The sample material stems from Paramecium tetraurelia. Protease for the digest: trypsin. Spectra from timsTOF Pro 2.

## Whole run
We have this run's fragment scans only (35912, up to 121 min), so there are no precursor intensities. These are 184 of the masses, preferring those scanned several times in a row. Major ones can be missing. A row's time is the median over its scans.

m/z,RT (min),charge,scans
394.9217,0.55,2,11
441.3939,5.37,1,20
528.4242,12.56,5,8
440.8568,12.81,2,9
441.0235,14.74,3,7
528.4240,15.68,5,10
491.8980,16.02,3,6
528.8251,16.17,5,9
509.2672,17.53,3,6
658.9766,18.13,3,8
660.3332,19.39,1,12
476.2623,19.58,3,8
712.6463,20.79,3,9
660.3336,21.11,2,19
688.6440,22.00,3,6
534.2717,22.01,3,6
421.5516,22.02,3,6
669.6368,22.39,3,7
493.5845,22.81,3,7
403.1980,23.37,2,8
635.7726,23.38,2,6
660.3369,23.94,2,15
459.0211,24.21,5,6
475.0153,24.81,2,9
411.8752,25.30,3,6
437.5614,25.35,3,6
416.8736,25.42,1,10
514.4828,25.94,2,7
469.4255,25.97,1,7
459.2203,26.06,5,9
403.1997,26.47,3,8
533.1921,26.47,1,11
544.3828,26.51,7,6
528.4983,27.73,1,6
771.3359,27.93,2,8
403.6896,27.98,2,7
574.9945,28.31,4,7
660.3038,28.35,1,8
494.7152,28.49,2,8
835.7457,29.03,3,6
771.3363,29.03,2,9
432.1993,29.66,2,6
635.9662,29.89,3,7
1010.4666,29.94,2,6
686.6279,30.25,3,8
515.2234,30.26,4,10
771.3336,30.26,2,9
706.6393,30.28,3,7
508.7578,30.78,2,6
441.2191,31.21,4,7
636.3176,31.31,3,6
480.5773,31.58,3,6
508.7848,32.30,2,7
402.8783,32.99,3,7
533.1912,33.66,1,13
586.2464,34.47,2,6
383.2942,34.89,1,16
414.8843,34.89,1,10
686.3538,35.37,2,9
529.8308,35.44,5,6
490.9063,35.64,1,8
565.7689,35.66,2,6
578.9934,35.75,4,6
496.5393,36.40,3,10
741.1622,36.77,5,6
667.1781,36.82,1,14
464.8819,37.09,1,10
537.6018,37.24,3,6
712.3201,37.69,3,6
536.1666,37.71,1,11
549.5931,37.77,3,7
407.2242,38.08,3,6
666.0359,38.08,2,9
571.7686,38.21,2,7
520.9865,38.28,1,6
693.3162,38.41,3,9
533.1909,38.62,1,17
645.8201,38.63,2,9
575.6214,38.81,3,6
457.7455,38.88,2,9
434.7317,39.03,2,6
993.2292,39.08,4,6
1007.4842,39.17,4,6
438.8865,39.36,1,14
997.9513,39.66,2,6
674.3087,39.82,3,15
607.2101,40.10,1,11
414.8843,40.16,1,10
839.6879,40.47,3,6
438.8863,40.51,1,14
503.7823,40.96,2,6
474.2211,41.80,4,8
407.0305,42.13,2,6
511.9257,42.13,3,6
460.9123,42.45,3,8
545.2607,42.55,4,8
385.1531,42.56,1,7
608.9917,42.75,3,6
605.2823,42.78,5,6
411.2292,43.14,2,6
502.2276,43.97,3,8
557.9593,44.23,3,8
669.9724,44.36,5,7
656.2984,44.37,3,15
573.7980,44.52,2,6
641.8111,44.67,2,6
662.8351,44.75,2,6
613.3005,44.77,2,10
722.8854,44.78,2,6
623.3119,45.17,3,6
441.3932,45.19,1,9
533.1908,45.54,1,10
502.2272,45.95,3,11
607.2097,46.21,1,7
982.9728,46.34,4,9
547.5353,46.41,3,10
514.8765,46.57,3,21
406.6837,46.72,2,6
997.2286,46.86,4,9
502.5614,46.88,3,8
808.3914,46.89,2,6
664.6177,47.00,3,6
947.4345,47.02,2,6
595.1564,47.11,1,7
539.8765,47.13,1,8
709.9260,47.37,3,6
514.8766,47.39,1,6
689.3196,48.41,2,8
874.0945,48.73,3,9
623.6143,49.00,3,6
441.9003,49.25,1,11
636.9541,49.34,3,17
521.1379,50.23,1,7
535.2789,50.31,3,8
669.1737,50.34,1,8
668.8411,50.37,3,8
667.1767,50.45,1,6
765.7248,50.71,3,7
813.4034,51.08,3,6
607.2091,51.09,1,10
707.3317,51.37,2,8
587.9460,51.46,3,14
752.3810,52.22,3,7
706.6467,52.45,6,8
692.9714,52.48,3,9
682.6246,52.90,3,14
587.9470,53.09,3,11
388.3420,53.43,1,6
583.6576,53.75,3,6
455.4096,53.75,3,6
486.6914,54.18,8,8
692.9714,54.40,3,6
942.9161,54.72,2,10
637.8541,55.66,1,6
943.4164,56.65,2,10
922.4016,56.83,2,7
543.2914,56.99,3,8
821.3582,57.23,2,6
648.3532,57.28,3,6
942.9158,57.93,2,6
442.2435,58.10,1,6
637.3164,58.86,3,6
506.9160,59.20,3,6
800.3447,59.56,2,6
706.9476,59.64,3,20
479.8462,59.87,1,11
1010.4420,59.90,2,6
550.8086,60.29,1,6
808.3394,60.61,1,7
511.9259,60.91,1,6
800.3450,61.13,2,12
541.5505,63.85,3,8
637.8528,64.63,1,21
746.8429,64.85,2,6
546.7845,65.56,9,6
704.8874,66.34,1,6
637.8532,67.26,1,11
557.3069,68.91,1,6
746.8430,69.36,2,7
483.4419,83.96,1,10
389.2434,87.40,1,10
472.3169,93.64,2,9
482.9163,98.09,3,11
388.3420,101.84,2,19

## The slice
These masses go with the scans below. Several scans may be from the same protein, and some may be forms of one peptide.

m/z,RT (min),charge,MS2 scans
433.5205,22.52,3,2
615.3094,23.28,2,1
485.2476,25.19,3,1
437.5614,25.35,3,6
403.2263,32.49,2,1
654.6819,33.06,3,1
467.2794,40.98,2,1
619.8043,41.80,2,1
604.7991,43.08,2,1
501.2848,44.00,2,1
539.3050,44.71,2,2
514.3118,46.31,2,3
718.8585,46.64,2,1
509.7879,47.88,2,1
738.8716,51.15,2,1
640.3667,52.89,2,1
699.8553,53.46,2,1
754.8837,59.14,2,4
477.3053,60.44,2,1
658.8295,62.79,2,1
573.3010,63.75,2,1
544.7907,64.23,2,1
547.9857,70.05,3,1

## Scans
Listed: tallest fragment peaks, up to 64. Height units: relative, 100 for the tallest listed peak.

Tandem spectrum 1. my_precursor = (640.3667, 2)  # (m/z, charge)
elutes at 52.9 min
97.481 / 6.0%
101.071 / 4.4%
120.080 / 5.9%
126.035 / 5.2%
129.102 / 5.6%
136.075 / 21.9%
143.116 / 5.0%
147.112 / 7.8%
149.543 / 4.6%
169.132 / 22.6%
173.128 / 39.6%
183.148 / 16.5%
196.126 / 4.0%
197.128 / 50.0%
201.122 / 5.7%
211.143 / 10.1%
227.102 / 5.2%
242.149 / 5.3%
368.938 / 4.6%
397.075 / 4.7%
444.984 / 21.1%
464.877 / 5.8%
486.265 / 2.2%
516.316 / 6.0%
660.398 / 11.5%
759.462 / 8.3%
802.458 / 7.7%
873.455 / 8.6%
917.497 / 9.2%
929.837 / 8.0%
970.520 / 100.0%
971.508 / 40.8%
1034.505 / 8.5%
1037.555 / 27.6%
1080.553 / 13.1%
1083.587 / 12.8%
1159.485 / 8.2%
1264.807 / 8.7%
Peak annotations:
- y1 +K, 147.11
- y5, 516.32
- y8 +EVE, 873.46
- y9 +P, 970.52
- y10 +L, 1083.59
- b2 +VP, 197.13
- y1-H2O, 129.10
- y2-NH3, 201.12
- a2, 169.13
Top candidate: VPLPEVEANLAK, probability 0.90
From: Rhodanese domain-containing protein (GSPATT00012502001, A0D1R1)

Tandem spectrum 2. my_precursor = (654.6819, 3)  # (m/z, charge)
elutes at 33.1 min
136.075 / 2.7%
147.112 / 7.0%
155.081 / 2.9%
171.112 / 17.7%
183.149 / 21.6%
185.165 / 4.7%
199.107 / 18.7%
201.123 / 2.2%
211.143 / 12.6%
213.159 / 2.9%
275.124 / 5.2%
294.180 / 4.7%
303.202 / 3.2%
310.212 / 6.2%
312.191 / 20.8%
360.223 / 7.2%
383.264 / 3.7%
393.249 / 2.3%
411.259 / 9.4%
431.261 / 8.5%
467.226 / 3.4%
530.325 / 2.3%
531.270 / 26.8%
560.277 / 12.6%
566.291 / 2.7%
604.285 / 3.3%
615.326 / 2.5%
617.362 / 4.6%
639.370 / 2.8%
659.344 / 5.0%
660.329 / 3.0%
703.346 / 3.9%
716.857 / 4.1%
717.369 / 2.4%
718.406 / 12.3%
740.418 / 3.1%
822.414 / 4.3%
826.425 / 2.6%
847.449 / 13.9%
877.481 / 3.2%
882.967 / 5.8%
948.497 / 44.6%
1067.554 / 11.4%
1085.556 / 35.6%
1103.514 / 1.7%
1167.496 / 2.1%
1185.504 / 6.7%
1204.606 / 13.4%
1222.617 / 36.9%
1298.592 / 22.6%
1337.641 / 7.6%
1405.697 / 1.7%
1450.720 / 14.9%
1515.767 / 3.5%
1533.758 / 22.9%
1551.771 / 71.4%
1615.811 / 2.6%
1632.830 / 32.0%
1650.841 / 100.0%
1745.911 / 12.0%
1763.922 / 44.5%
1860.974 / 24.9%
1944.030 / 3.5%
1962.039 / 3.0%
Peak annotations:
- y1 +K, 147.11
- y3 +GV, 303.20
- y4 +G, 360.22
- y5 +A, 431.26
- y6 +V, 530.33
- y7 +S, 617.36
- y8 +T, 718.41
- y9 +E, 847.45
- y10 +T, 948.50
- y11 +H, 1085.56
- y12 +H, 1222.62
- y13 +D, 1337.64
- y14 +L, 1450.72
- y15 +T, 1551.77
- y16 +V, 1650.84
- y17 +I, 1763.92
- y18 +P, 1860.97
- b2 +TP, 199.11
- b3 +I, 312.19
- b4 +V, 411.26
- b7 +TLD, 740.42
- b8 +H, 877.48
- b13(2+), 716.86
- y11-H2O, 1067.55
- y12-H2O, 1204.61
- y15-H2O, 1533.76
- y16-H2O, 1632.83
- y17-H2O, 1745.91
- b3-H2O, 294.18
- b4-H2O, 393.25
- a2, 171.11
- a4, 383.26
- int(PI-CO), 183.15
- int(IV-CO), 185.17
- int(VT), 201.12
- int(PI), 211.14
- int(IV), 213.16
- int(HH), 275.12
- int(PIV), 310.21
- int(TLDH), 467.23
- int(PIVTLD), 639.37
Top candidate: TPIVTLDHHTETSVAGGVK, probability 0.99
From: Chromosome undetermined scaffold_48, whole genome shotgun sequence (GSPATT00016207001, Q6PRD4)

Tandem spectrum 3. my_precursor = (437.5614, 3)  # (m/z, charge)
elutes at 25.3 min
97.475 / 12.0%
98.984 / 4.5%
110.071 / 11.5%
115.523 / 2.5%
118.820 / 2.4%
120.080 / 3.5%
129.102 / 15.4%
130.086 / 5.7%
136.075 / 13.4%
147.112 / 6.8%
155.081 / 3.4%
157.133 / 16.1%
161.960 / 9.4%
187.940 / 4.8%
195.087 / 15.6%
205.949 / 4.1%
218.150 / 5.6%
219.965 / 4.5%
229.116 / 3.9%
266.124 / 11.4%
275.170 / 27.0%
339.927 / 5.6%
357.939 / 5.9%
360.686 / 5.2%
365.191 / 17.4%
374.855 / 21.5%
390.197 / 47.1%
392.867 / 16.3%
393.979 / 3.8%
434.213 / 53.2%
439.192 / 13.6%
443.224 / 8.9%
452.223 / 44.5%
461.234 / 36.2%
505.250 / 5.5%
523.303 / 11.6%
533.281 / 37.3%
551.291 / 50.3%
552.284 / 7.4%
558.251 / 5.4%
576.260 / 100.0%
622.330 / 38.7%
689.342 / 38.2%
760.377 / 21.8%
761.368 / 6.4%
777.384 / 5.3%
Peak annotations:
- y1 +K, 147.11
- y2 +A, 218.15
- y3 +G, 275.17
- y4 +N[+0.9840], 390.20
- y5 +A, 461.23
- y6 +D, 576.26
- y7 +L, 689.34
- y8 +A, 760.38
- b2 +HG, 195.09
- b3 +A, 266.12
- b4 +V, 365.19
- b5 +S, 452.22
- b6 +V, 551.29
- b7 +A, 622.33
- y1-H2O, 129.10
- y1-NH3, 130.09
- y6-H2O, 558.25
- b5-H2O, 434.21
- b6-H2O, 533.28
- int(LD), 229.12
- imm. H, 110.07
Top candidate: HGAVSVALDAN[+0.9840]GAK, probability 0.99
From: Chromosome undetermined scaffold_48, whole genome shotgun sequence (GSPATT00016207001, Q6PRD4)

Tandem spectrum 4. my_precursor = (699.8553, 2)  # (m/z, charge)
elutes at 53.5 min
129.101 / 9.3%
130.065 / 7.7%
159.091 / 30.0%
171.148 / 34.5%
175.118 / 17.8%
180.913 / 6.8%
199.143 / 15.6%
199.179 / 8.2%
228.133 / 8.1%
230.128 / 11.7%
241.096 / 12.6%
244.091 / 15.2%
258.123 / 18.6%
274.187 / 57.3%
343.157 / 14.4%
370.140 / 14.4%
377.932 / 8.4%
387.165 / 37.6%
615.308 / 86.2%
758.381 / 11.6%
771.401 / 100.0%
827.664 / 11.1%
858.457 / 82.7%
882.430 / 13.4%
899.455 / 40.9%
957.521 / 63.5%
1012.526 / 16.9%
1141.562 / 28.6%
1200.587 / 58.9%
Peak annotations:
- y1 +R, 175.12
- y2 +V, 274.19
- y5 +PED, 615.31
- y7 +GV, 771.40
- y8 +Q, 899.46
- y9 +L, 1012.53
- b2 +WA, 258.12
- b3 +E, 387.17
- y8-NH3, 882.43
- a2, 230.13
- imm. W, 159.09
Top candidate: WAELQGVPEDVR, probability 0.99
From: pyruvate, phosphate dikinase (GSPATT00012163001, A0D0P4)

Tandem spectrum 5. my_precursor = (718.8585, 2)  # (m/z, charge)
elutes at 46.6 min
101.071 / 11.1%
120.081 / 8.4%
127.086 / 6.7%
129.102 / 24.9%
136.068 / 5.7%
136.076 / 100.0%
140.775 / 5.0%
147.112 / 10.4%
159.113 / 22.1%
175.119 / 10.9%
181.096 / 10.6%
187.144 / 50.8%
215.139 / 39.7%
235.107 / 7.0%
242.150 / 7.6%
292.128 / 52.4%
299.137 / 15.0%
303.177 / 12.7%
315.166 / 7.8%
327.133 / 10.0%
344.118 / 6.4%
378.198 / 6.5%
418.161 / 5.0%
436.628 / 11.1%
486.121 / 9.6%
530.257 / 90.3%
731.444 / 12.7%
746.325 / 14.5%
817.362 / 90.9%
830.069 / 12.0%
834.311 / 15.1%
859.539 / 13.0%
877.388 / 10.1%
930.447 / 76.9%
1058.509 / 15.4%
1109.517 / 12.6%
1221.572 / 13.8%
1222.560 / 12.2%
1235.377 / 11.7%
Peak annotations:
- y1 +R, 175.12
- y4 +PEE, 530.26
- y6 +TD, 746.33
- y7 +A, 817.36
- y8 +I, 930.45
- y9 +Q, 1058.51
- y10 +Y, 1221.57
- b2 +TL, 215.14
- b3 +Y, 378.20
- a2, 187.14
- int(QI), 242.15
- int(YQ), 292.13
- imm. Q, 101.07
- imm. Y, 136.08
Top candidate: TLYQIATDPEER selected as M+1, probability 0.99
From: Leucine carboxyl methyltransferase 1 (GSPATT00023687001, A0E5E3)

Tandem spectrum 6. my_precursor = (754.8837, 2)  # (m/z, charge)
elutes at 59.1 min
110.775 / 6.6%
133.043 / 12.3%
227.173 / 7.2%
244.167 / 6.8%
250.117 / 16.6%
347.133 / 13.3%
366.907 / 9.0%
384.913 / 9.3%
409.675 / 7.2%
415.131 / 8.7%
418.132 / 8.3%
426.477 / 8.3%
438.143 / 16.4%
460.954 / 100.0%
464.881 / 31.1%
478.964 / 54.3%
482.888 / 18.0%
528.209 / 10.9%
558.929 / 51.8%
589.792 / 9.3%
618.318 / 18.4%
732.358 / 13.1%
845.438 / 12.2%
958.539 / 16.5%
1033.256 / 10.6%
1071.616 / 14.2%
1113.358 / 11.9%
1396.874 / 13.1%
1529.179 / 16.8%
Peak annotations:
- y2 +PK, 244.17
- y5 +PYN, 618.32
- y6 +N, 732.36
- y7 +L, 845.44
- y8 +I, 958.54
- y9 +I, 1071.62
- b3 +NYC[+57.0215], 438.14
- a2, 250.12
- imm. C(cam), 133.04
Top candidate: NYC[+57.0215]IILNPYNPK, probability 0.99
From: Major vault protein (GSPATT00021177001, A0DWW7)

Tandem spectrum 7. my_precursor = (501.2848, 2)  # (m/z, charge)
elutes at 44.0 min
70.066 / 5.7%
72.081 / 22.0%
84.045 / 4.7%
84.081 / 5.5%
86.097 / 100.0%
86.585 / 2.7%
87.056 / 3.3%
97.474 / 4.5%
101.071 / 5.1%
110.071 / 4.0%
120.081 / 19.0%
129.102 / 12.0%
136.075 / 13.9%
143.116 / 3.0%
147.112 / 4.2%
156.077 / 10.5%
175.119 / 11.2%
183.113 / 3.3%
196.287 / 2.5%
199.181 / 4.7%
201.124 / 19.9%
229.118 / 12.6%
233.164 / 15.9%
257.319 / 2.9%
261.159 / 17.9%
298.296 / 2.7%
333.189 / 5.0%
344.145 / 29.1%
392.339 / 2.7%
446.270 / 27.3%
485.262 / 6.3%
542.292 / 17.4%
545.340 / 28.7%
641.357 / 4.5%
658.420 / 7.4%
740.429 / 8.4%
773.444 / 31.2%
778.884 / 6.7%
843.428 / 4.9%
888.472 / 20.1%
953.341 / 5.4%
Peak annotations:
- y1 +R, 175.12
- y3 +SA, 333.19
- y4 +I, 446.27
- y5 +V, 545.34
- y6 +L, 658.42
- y7 +D, 773.44
- y8 +D, 888.47
- b2 +ID, 229.12
- b3 +D, 344.15
- a2, 201.12
- imm. V, 72.08
- imm. L/I, 86.10
Top candidate: IDDLVISAR, probability 0.99
From: T-complex protein 1 subunit delta (GSPATT00027872001, A0BE73)

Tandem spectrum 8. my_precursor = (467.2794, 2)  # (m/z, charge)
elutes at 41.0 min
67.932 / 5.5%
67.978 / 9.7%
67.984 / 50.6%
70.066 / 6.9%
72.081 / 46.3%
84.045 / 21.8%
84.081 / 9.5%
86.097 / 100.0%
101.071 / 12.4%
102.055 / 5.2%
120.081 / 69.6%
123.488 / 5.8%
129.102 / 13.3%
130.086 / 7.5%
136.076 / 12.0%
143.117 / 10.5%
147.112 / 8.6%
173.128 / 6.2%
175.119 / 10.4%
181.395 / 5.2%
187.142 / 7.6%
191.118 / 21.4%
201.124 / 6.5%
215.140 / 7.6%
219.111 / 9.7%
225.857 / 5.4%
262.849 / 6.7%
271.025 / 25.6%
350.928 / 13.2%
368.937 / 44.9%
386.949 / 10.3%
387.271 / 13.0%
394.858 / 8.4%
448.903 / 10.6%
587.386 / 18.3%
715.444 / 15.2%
Peak annotations:
- y1 +R, 175.12
- y3 +LV, 387.27
- y5 +SI, 587.39
- y6 +Q, 715.44
- b2 +FA, 219.11
- a2, 191.12
- int(SI-CO), 173.13
- int(SI), 201.12
- imm. V, 72.08
- imm. Q-NH3, 84.05
- imm. L/I, 86.10
- imm. Q, 101.07
- imm. F, 120.08
Top candidate: FAQSILVR, probability 0.90
From: pyruvate, phosphate dikinase (GSPATT00012163001, A0D0P4)

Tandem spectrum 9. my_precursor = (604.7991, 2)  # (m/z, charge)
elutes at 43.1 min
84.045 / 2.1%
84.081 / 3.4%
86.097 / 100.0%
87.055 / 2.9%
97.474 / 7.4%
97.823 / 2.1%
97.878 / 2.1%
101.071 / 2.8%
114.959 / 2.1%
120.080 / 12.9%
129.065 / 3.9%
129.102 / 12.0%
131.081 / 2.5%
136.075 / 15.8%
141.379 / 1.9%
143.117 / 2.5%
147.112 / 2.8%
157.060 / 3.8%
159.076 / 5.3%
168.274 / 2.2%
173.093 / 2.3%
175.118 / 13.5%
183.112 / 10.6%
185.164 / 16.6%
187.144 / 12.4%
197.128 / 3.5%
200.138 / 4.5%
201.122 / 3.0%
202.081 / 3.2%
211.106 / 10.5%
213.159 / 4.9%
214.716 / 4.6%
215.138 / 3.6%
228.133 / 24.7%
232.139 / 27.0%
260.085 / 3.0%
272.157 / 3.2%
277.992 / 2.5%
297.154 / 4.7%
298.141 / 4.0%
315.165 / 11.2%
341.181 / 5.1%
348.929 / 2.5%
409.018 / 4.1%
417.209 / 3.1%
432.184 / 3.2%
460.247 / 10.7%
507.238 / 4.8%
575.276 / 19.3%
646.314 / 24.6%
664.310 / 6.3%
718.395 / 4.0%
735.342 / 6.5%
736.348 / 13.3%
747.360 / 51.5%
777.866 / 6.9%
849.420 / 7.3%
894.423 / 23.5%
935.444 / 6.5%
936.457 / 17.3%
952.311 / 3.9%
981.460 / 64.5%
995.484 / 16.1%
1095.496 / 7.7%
Peak annotations:
- y1 +R, 175.12
- y2 +G, 232.14
- y4 +ID, 460.25
- y5 +D, 575.28
- y6 +A, 646.31
- y7 +T, 747.36
- y8 +F, 894.42
- y9 +S, 981.46
- y10 +N, 1095.50
- b2 +IN, 228.13
- b3 +S, 315.17
- b2-NH3, 211.11
- b3-H2O, 297.15
- b3-NH3, 298.14
- a2, 200.14
- int(TA), 173.09
- int(NS), 202.08
- imm. L/I, 86.10
- imm. N, 87.06
- imm. F, 120.08
Top candidate: INSFTADIDGR, probability 0.99
From: DNA/RNA-binding protein Alba-like domain-containing protein (GSPATT00006317001, A0C4V1)

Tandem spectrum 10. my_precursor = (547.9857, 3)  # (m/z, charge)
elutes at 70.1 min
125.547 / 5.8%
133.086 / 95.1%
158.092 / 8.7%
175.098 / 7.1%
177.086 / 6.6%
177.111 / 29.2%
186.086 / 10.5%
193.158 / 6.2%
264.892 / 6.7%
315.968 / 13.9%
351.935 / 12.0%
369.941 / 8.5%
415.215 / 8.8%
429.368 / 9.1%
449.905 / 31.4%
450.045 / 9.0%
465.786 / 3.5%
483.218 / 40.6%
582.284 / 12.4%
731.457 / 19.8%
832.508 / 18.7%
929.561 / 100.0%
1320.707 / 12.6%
Peak annotations:
- y7, 731.46
- y8 +T, 832.51
- y9 +P, 929.56
- b2 +NA, 186.09
- b5-H2O, 483.22
- b6-H2O, 582.28
- a2, 158.09
Top candidate: NADVTVIPTSSALLIK, probability 0.90
From: Chromosome undetermined scaffold_101, whole genome shotgun sequence (GSPATT00007331001, A0BE24)

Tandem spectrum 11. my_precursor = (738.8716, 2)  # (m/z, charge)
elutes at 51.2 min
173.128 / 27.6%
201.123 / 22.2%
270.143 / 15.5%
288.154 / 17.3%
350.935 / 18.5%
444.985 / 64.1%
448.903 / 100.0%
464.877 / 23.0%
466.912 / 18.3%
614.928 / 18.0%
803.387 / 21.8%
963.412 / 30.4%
Peak annotations:
- y7, 803.39
- y8 +C[+57.0215], 963.41
- b2 +SI, 201.12
- b3 +S, 288.15
- b3-H2O, 270.14
- a2, 173.13
Top candidate: SISLIC[+57.0215]NQIDDAK, probability 0.90
From: 3C420 (GSPATT00037122001, Q2Q4H4)

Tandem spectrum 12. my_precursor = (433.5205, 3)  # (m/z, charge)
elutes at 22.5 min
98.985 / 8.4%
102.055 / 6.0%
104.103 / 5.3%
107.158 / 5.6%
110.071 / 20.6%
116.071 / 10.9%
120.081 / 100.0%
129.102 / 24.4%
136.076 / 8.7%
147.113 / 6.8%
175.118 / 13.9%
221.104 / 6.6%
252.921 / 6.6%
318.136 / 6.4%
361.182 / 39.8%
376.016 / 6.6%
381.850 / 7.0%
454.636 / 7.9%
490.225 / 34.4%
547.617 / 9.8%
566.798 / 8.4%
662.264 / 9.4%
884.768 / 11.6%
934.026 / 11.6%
Peak annotations:
- y1 +R, 175.12
- y3 +GE, 361.18
- y4 +E, 490.23
- b5, 662.26
- imm. E, 102.06
- imm. H, 110.07
- imm. F, 120.08
Top candidate: TEHM[+15.9949]FFEGER, probability 0.90
From: pyruvate, phosphate dikinase (GSPATT00012163001, A0D0P4)

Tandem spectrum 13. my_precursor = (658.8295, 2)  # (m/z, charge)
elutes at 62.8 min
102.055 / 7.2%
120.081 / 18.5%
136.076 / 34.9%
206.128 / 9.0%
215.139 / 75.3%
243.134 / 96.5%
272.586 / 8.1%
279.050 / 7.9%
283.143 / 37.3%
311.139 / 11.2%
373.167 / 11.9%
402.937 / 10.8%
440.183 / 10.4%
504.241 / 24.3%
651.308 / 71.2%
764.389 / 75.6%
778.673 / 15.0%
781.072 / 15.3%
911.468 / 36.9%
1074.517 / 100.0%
Peak annotations:
- y4, 504.24
- y5 +F, 651.31
- y6 +I, 764.39
- y7 +F, 911.47
- y8 +Y, 1074.52
- b2 +IE, 243.13
- y3-NH3, 373.17
- a2, 215.14
- int(YF-CO), 283.14
- int(YF), 311.14
- int(EYF), 440.18
- imm. E, 102.06
- imm. F, 120.08
- imm. Y, 136.08
Top candidate: IEYFIFNNEK, probability 0.99
From: MORN repeat protein (GSPATT00016399001, A0DEV6)

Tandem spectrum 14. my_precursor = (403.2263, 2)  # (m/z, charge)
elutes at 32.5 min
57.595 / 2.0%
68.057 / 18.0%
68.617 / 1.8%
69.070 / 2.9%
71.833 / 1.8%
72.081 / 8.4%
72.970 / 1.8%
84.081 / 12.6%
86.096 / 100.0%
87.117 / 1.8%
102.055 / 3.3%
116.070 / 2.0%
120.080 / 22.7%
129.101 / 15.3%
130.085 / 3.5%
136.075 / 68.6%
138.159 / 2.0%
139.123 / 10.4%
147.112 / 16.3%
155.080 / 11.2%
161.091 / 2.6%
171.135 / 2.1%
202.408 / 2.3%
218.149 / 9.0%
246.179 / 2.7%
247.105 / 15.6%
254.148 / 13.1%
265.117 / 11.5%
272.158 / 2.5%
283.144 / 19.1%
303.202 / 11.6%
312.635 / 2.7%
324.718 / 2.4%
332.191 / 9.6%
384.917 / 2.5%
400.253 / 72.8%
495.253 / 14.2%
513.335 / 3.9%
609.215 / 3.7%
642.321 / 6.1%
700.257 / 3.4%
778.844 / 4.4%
Peak annotations:
- y1 +K, 147.11
- y2 +V, 246.18
- y3 +G, 303.20
- y4 +P, 400.25
- y5 +I, 513.34
- y1-H2O, 129.10
- y1-NH3, 130.09
- a1, 102.06
- a2, 265.12
- int(PG), 155.08
- int(PGV), 254.15
- imm. V, 72.08
- imm. K-NH3, 84.08
- imm. L/I, 86.10
- imm. Y, 136.08
Top candidate: EYIPGVK, probability 0.95
From: Major vault protein (GSPATT00021177001, A0DWW7)

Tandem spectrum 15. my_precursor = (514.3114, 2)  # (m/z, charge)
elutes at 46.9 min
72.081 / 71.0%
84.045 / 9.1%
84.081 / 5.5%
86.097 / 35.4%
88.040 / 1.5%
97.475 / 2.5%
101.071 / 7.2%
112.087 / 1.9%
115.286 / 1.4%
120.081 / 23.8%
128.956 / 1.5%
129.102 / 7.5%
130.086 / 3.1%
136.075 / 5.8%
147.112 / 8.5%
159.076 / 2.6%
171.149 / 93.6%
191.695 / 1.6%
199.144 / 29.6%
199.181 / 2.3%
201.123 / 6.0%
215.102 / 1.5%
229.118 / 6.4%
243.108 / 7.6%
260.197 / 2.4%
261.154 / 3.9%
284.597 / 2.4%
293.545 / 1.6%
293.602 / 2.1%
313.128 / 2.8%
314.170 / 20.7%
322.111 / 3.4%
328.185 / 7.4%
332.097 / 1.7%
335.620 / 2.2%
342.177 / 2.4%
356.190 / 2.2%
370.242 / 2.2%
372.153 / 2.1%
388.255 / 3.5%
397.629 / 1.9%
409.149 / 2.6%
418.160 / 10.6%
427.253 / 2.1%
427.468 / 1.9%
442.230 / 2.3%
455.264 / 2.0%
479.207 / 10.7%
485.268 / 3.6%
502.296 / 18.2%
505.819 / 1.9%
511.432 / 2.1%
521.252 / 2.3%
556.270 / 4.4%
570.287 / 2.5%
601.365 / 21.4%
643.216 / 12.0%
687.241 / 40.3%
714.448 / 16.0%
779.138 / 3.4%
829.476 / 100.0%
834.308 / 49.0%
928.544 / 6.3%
Peak annotations:
- y1 +K, 147.11
- y2 +L, 260.20
- y3 +Q, 388.26
- y4 +N, 502.30
- y5 +V, 601.37
- y6 +L, 714.45
- y7 +D, 829.48
- y8 +V, 928.54
- b2 +VV, 199.14
- b3 +D, 314.17
- b4 +L, 427.25
- y1-H2O, 129.10
- y1-NH3, 130.09
- y3-H2O, 370.24
- y4-NH3, 485.27
- a2, 171.15
- int(DL-CO), 201.12
- int(VD), 215.10
- int(DL), 229.12
- int(NQ), 243.11
- int(VDL), 328.19
- int(VNQ), 342.18
- int(NQL), 356.19
- int(DLVN), 442.23
- imm. V, 72.08
- imm. Q-NH3, 84.05
- imm. K-NH3, 84.08
- imm. L/I, 86.10
- imm. D, 88.04
- imm. Q, 101.07
Top candidate: VVDLVNQLK, probability 0.99
From: SUMO-activating enzyme subunit (UBA2, Q2Q4H0)

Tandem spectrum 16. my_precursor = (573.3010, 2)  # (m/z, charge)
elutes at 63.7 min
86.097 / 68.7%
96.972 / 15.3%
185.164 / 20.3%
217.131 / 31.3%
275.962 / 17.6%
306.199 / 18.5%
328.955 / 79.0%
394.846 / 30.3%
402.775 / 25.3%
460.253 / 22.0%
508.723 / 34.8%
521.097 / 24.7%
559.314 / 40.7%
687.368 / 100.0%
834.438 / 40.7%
Peak annotations:
- y3 +LD[+57.0215]R, 460.25
- y4 +V, 559.31
- y5 +Q, 687.37
- y6 +F, 834.44
- imm. L/I, 86.10
Top candidate: VDPFQVLD[+57.0215]R, probability 0.70
From: pyruvate, phosphate dikinase (GSPATT00012163001, A0D0P4), if the peptide is right

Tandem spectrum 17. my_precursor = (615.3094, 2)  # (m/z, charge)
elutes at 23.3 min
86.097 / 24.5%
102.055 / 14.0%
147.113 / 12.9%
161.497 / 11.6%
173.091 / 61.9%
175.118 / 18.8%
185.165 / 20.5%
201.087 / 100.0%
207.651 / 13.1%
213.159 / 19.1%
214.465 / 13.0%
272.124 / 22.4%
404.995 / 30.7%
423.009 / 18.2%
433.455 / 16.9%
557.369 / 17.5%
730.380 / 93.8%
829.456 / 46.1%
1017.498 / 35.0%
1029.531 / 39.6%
Peak annotations:
- y1 +R, 175.12
- y6, 730.38
- y7 +V, 829.46
- y9 +AE, 1029.53
- b2 +AE, 201.09
- b3 +A, 272.12
- a2, 173.09
- imm. L/I, 86.10
- imm. E, 102.06
Top candidate: AEAEVNQAELR, probability 0.99
From: Major vault protein (GSPATT00021177001, A0DWW7)

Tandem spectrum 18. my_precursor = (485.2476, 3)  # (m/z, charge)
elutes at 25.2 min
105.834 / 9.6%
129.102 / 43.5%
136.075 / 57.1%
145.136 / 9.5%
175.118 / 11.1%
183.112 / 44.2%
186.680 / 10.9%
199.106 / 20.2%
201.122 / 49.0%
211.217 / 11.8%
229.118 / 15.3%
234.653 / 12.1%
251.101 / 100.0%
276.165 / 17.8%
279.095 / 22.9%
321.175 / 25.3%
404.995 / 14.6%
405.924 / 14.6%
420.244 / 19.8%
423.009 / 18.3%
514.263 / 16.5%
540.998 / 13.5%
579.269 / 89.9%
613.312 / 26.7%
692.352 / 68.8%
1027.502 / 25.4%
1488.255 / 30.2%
Peak annotations:
- y3 +SSK, 321.18
- y4 +V, 420.24
- y9, 1027.50
- y9(2+), 514.26
- y11(2+) +PT, 613.31
- b2 +LD, 229.12
- y1-H2O, 129.10
- a2, 201.12
Top candidate: LDPTNNELHVSSK, probability 0.90
From: a variant or close relative of DNA/RNA-binding protein Alba-like domain-containing protein (GSPATT00006317001, A0C4V1)

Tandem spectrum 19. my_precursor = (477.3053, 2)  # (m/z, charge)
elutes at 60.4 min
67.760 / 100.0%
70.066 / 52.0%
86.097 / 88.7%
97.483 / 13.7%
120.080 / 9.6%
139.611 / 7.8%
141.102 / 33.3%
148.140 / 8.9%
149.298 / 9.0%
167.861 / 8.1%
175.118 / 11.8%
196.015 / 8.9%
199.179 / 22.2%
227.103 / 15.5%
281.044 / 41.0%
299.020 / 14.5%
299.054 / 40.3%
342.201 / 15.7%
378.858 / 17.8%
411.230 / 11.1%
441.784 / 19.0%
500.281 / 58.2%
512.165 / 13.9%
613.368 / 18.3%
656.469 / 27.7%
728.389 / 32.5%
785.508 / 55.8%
Peak annotations:
- y6, 656.47
- y7 +E, 785.51
- y8(2+) +P, 441.78
- b4, 411.23
- a2, 141.10
- imm. P, 70.07
- imm. L/I, 86.10
Top candidate: APELLLGLK, probability 0.98
From: Chromosome undetermined scaffold_124, whole genome shotgun sequence (GSPATT00031653001, Q3SEB7)

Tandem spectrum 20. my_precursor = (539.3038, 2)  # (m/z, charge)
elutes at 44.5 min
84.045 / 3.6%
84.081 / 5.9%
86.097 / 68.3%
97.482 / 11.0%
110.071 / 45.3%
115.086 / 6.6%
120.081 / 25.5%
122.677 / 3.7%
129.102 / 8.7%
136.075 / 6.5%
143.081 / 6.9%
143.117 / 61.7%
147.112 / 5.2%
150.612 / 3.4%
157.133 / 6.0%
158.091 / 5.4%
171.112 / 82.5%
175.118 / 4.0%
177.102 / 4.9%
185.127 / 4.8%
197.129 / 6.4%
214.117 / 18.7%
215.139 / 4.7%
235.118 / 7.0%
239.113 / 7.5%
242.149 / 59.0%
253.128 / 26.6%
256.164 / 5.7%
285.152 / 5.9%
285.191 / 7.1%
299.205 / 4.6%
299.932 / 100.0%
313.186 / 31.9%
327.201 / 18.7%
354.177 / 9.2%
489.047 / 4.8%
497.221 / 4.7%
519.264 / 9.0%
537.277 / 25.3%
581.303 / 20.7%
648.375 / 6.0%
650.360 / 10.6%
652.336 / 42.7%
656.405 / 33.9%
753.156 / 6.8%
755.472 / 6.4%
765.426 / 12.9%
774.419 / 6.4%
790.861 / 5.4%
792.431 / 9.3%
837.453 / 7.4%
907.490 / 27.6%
Peak annotations:
- y2 +HP, 253.13
- y3 +T, 354.18
- y5 +NL, 581.30
- y6 +A, 652.34
- y7 +I, 765.43
- y9 +AA, 907.49
- b2 +VA, 171.11
- b3 +A, 242.15
- b4 +A, 313.19
- y2-H2O, 235.12
- a2, 143.12
- a4, 285.19
- int(AA-CO), 115.09
- int(AA), 143.08
- int(AI-CO), 157.13
- int(AI), 185.13
- int(LT-H2O), 197.13
- int(AAA), 214.12
- int(LT), 215.14
- int(TH), 239.11
- int(AAI), 256.16
- int(AAAI), 327.20
- imm. L/I, 86.10
- imm. H, 110.07
Top candidate: VAAAIANLTHP, probability 0.98
From: a variant or close relative of pyruvate, phosphate dikinase (GSPATT00012163001, A0D0P4)

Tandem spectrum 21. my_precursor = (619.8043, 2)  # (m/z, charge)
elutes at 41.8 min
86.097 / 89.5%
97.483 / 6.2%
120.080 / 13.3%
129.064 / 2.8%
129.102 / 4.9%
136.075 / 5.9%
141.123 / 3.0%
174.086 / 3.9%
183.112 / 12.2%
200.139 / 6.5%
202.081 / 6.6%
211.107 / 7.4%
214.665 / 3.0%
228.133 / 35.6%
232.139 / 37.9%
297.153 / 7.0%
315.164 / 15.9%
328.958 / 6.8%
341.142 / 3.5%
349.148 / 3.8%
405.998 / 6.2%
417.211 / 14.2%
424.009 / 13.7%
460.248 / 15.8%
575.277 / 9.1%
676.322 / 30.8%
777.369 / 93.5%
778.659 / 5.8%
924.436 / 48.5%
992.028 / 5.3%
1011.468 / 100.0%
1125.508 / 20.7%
Peak annotations:
- y2 +GR, 232.14
- y4 +ID, 460.25
- y5 +D, 575.28
- y6 +T, 676.32
- y7 +T, 777.37
- y8 +F, 924.44
- y9 +S, 1011.47
- y10 +N, 1125.51
- b2 +IN, 228.13
- b3 +S, 315.16
- b2-NH3, 211.11
- b3-H2O, 297.15
- a2, 200.14
- int(NS-CO), 174.09
- int(NS), 202.08
- int(NSF), 349.15
- imm. L/I, 86.10
- imm. F, 120.08
Top candidate: INSFTTDIDGR, probability 0.99
From: a variant or close relative of DNA/RNA-binding protein Alba-like domain-containing protein (GSPATT00006317001, A0C4V1)

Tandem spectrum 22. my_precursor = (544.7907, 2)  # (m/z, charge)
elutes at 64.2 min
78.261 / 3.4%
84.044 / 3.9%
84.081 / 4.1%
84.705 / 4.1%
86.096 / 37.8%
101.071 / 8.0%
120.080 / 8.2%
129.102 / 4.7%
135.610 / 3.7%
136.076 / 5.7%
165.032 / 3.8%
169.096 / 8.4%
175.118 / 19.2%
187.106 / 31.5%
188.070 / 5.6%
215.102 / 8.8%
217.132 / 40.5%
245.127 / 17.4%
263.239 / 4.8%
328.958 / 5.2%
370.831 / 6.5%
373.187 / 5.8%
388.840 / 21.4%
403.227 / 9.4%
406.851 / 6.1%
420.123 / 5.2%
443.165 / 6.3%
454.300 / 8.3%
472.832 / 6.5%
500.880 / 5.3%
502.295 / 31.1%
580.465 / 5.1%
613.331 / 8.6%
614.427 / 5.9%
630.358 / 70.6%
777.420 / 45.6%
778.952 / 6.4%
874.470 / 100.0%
Peak annotations:
- y1 +R, 175.12
- y3 +LD, 403.23
- y4 +V, 502.30
- y5 +Q, 630.36
- y6 +F, 777.42
- y7 +P, 874.47
- b2 +VD, 215.10
- y5-NH3, 613.33
- a2, 187.11
- int(PF-CO), 217.13
- int(PF), 245.13
- int(PFQ), 373.19
- imm. Q-NH3, 84.04
- imm. L/I, 86.10
- imm. Q, 101.07
- imm. F, 120.08
Top candidate: VDPFQVLDR, probability 0.99
From: pyruvate, phosphate dikinase (GSPATT00012163001, A0D0P4)

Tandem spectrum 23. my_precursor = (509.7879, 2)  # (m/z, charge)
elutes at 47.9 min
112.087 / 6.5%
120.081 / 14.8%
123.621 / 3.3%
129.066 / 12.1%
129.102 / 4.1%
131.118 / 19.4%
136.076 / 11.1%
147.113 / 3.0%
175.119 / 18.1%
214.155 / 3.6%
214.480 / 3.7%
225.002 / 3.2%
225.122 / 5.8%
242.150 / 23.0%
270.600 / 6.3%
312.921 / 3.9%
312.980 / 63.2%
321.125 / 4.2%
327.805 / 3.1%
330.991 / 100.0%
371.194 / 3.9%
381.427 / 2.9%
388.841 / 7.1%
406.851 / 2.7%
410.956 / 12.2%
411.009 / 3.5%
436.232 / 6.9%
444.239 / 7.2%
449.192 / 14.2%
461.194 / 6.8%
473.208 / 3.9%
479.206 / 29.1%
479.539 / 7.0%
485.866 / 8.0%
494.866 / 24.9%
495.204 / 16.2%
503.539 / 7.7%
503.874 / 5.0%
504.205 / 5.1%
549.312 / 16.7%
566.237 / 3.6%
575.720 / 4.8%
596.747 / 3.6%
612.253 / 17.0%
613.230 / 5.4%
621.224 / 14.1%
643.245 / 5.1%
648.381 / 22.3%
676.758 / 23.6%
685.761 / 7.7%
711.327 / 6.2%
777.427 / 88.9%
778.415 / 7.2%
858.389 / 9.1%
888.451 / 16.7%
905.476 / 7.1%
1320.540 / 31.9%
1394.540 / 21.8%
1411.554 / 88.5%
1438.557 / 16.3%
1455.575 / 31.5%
Peak annotations:
- y1 +R, 175.12
- y3 +NF, 436.23
- y4 +L, 549.31
- y5 +V, 648.38
- y6 +E, 777.43
- y7 +Q, 905.48
- b2 +LQ, 242.15
- b3 +E, 371.19
- y7-NH3, 888.45
- y7-H2O(2+), 444.24
- b2-NH3, 225.12
- a2, 214.16
- imm. R-NH3, 112.09
- imm. F, 120.08
Top candidate: LQEVLNFR, probability 0.99
From: MORN repeat protein (GSPATT00016399001, A0DEV6)

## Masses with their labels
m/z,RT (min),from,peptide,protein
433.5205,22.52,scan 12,TEHM[+15.9949]FFEGER,"pyruvate, phosphate dikinase (A0D0P4)"
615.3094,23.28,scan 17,AEAEVNQAELR,Major vault protein (A0DWW7)
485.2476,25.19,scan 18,LDPTNNELHVSSK,a variant or close relative of DNA/RNA-binding protein Alba-like domain-containing protein (A0C4V1)
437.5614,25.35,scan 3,HGAVSVALDAN[+0.9840]GAK,"Chromosome undetermined scaffold_48, whole genome shotgun sequence (Q6PRD4)"
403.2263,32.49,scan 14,EYIPGVK,Major vault protein (A0DWW7)
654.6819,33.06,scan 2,TPIVTLDHHTETSVAGGVK,"Chromosome undetermined scaffold_48, whole genome shotgun sequence (Q6PRD4)"
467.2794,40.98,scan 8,FAQSILVR,"pyruvate, phosphate dikinase (A0D0P4)"
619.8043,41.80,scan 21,INSFTTDIDGR,a variant or close relative of DNA/RNA-binding protein Alba-like domain-containing protein (A0C4V1)
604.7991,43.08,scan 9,INSFTADIDGR,DNA/RNA-binding protein Alba-like domain-containing protein (A0C4V1)
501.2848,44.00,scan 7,IDDLVISAR,T-complex protein 1 subunit delta (A0BE73)
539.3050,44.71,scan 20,VAAAIANLTHP,"a variant or close relative of pyruvate, phosphate dikinase (A0D0P4)"
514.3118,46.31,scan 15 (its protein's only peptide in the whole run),VVDLVNQLK,UBA2 (rests on one peptide)
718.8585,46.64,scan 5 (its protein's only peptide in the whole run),TLYQIATDPEER selected as M+1,Leucine carboxyl methyltransferase 1 (A0E5E3) (rests on one peptide)
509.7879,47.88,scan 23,LQEVLNFR,MORN repeat protein (A0DEV6)
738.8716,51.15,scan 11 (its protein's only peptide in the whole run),SISLIC[+57.0215]NQIDDAK,3C420 (Q2Q4H4) (rests on one peptide)
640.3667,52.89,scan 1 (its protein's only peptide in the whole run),VPLPEVEANLAK,Rhodanese domain-containing protein (A0D1R1) (rests on one peptide)
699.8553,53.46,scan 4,WAELQGVPEDVR,"pyruvate, phosphate dikinase (A0D0P4)"
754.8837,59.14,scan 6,NYC[+57.0215]IILNPYNPK,Major vault protein (A0DWW7)
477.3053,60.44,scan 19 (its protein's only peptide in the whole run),APELLLGLK,"Chromosome undetermined scaffold_124, whole genome shotgun sequence (Q3SEB7) (rests on one peptide)"
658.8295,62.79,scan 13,IEYFIFNNEK,MORN repeat protein (A0DEV6)
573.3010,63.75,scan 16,VDPFQVLD[+57.0215]R (uncertain),"pyruvate, phosphate dikinase (A0D0P4), if the peptide is right"
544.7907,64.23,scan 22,VDPFQVLDR,"pyruvate, phosphate dikinase (A0D0P4)"
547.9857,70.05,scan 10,NADVTVIPTSSALLIK,"Chromosome undetermined scaffold_101, whole genome shotgun sequence (A0BE24)"

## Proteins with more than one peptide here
- Scans 2 and 3: 2 peptides of Chromosome undetermined scaffold_48, whole genome shotgun sequence (GSPATT00016207001, Q6PRD4). These scans cover residues 279-297 and 302-315 of its 334 residues.
- Scans 4, 8, 12, 20 and 22: 5 peptides of pyruvate, phosphate dikinase (GSPATT00012163001, A0D0P4) or of its close relatives. Scan 16 may belong here too.
- Scans 6, 14 and 17: 3 peptides of Major vault protein (GSPATT00021177001, A0DWW7). These scans cover residues 280-291, 363-369 and 731-741 of its 848 residues.
- Scans 9, 18 and 21: 3 peptides of DNA/RNA-binding protein Alba-like domain-containing protein (GSPATT00006317001, A0C4V1) or of its close relatives.
- Scans 13 and 23: 2 peptides of MORN repeat protein (GSPATT00016399001, A0DEV6). These scans cover residues 113-130 of its 356 residues.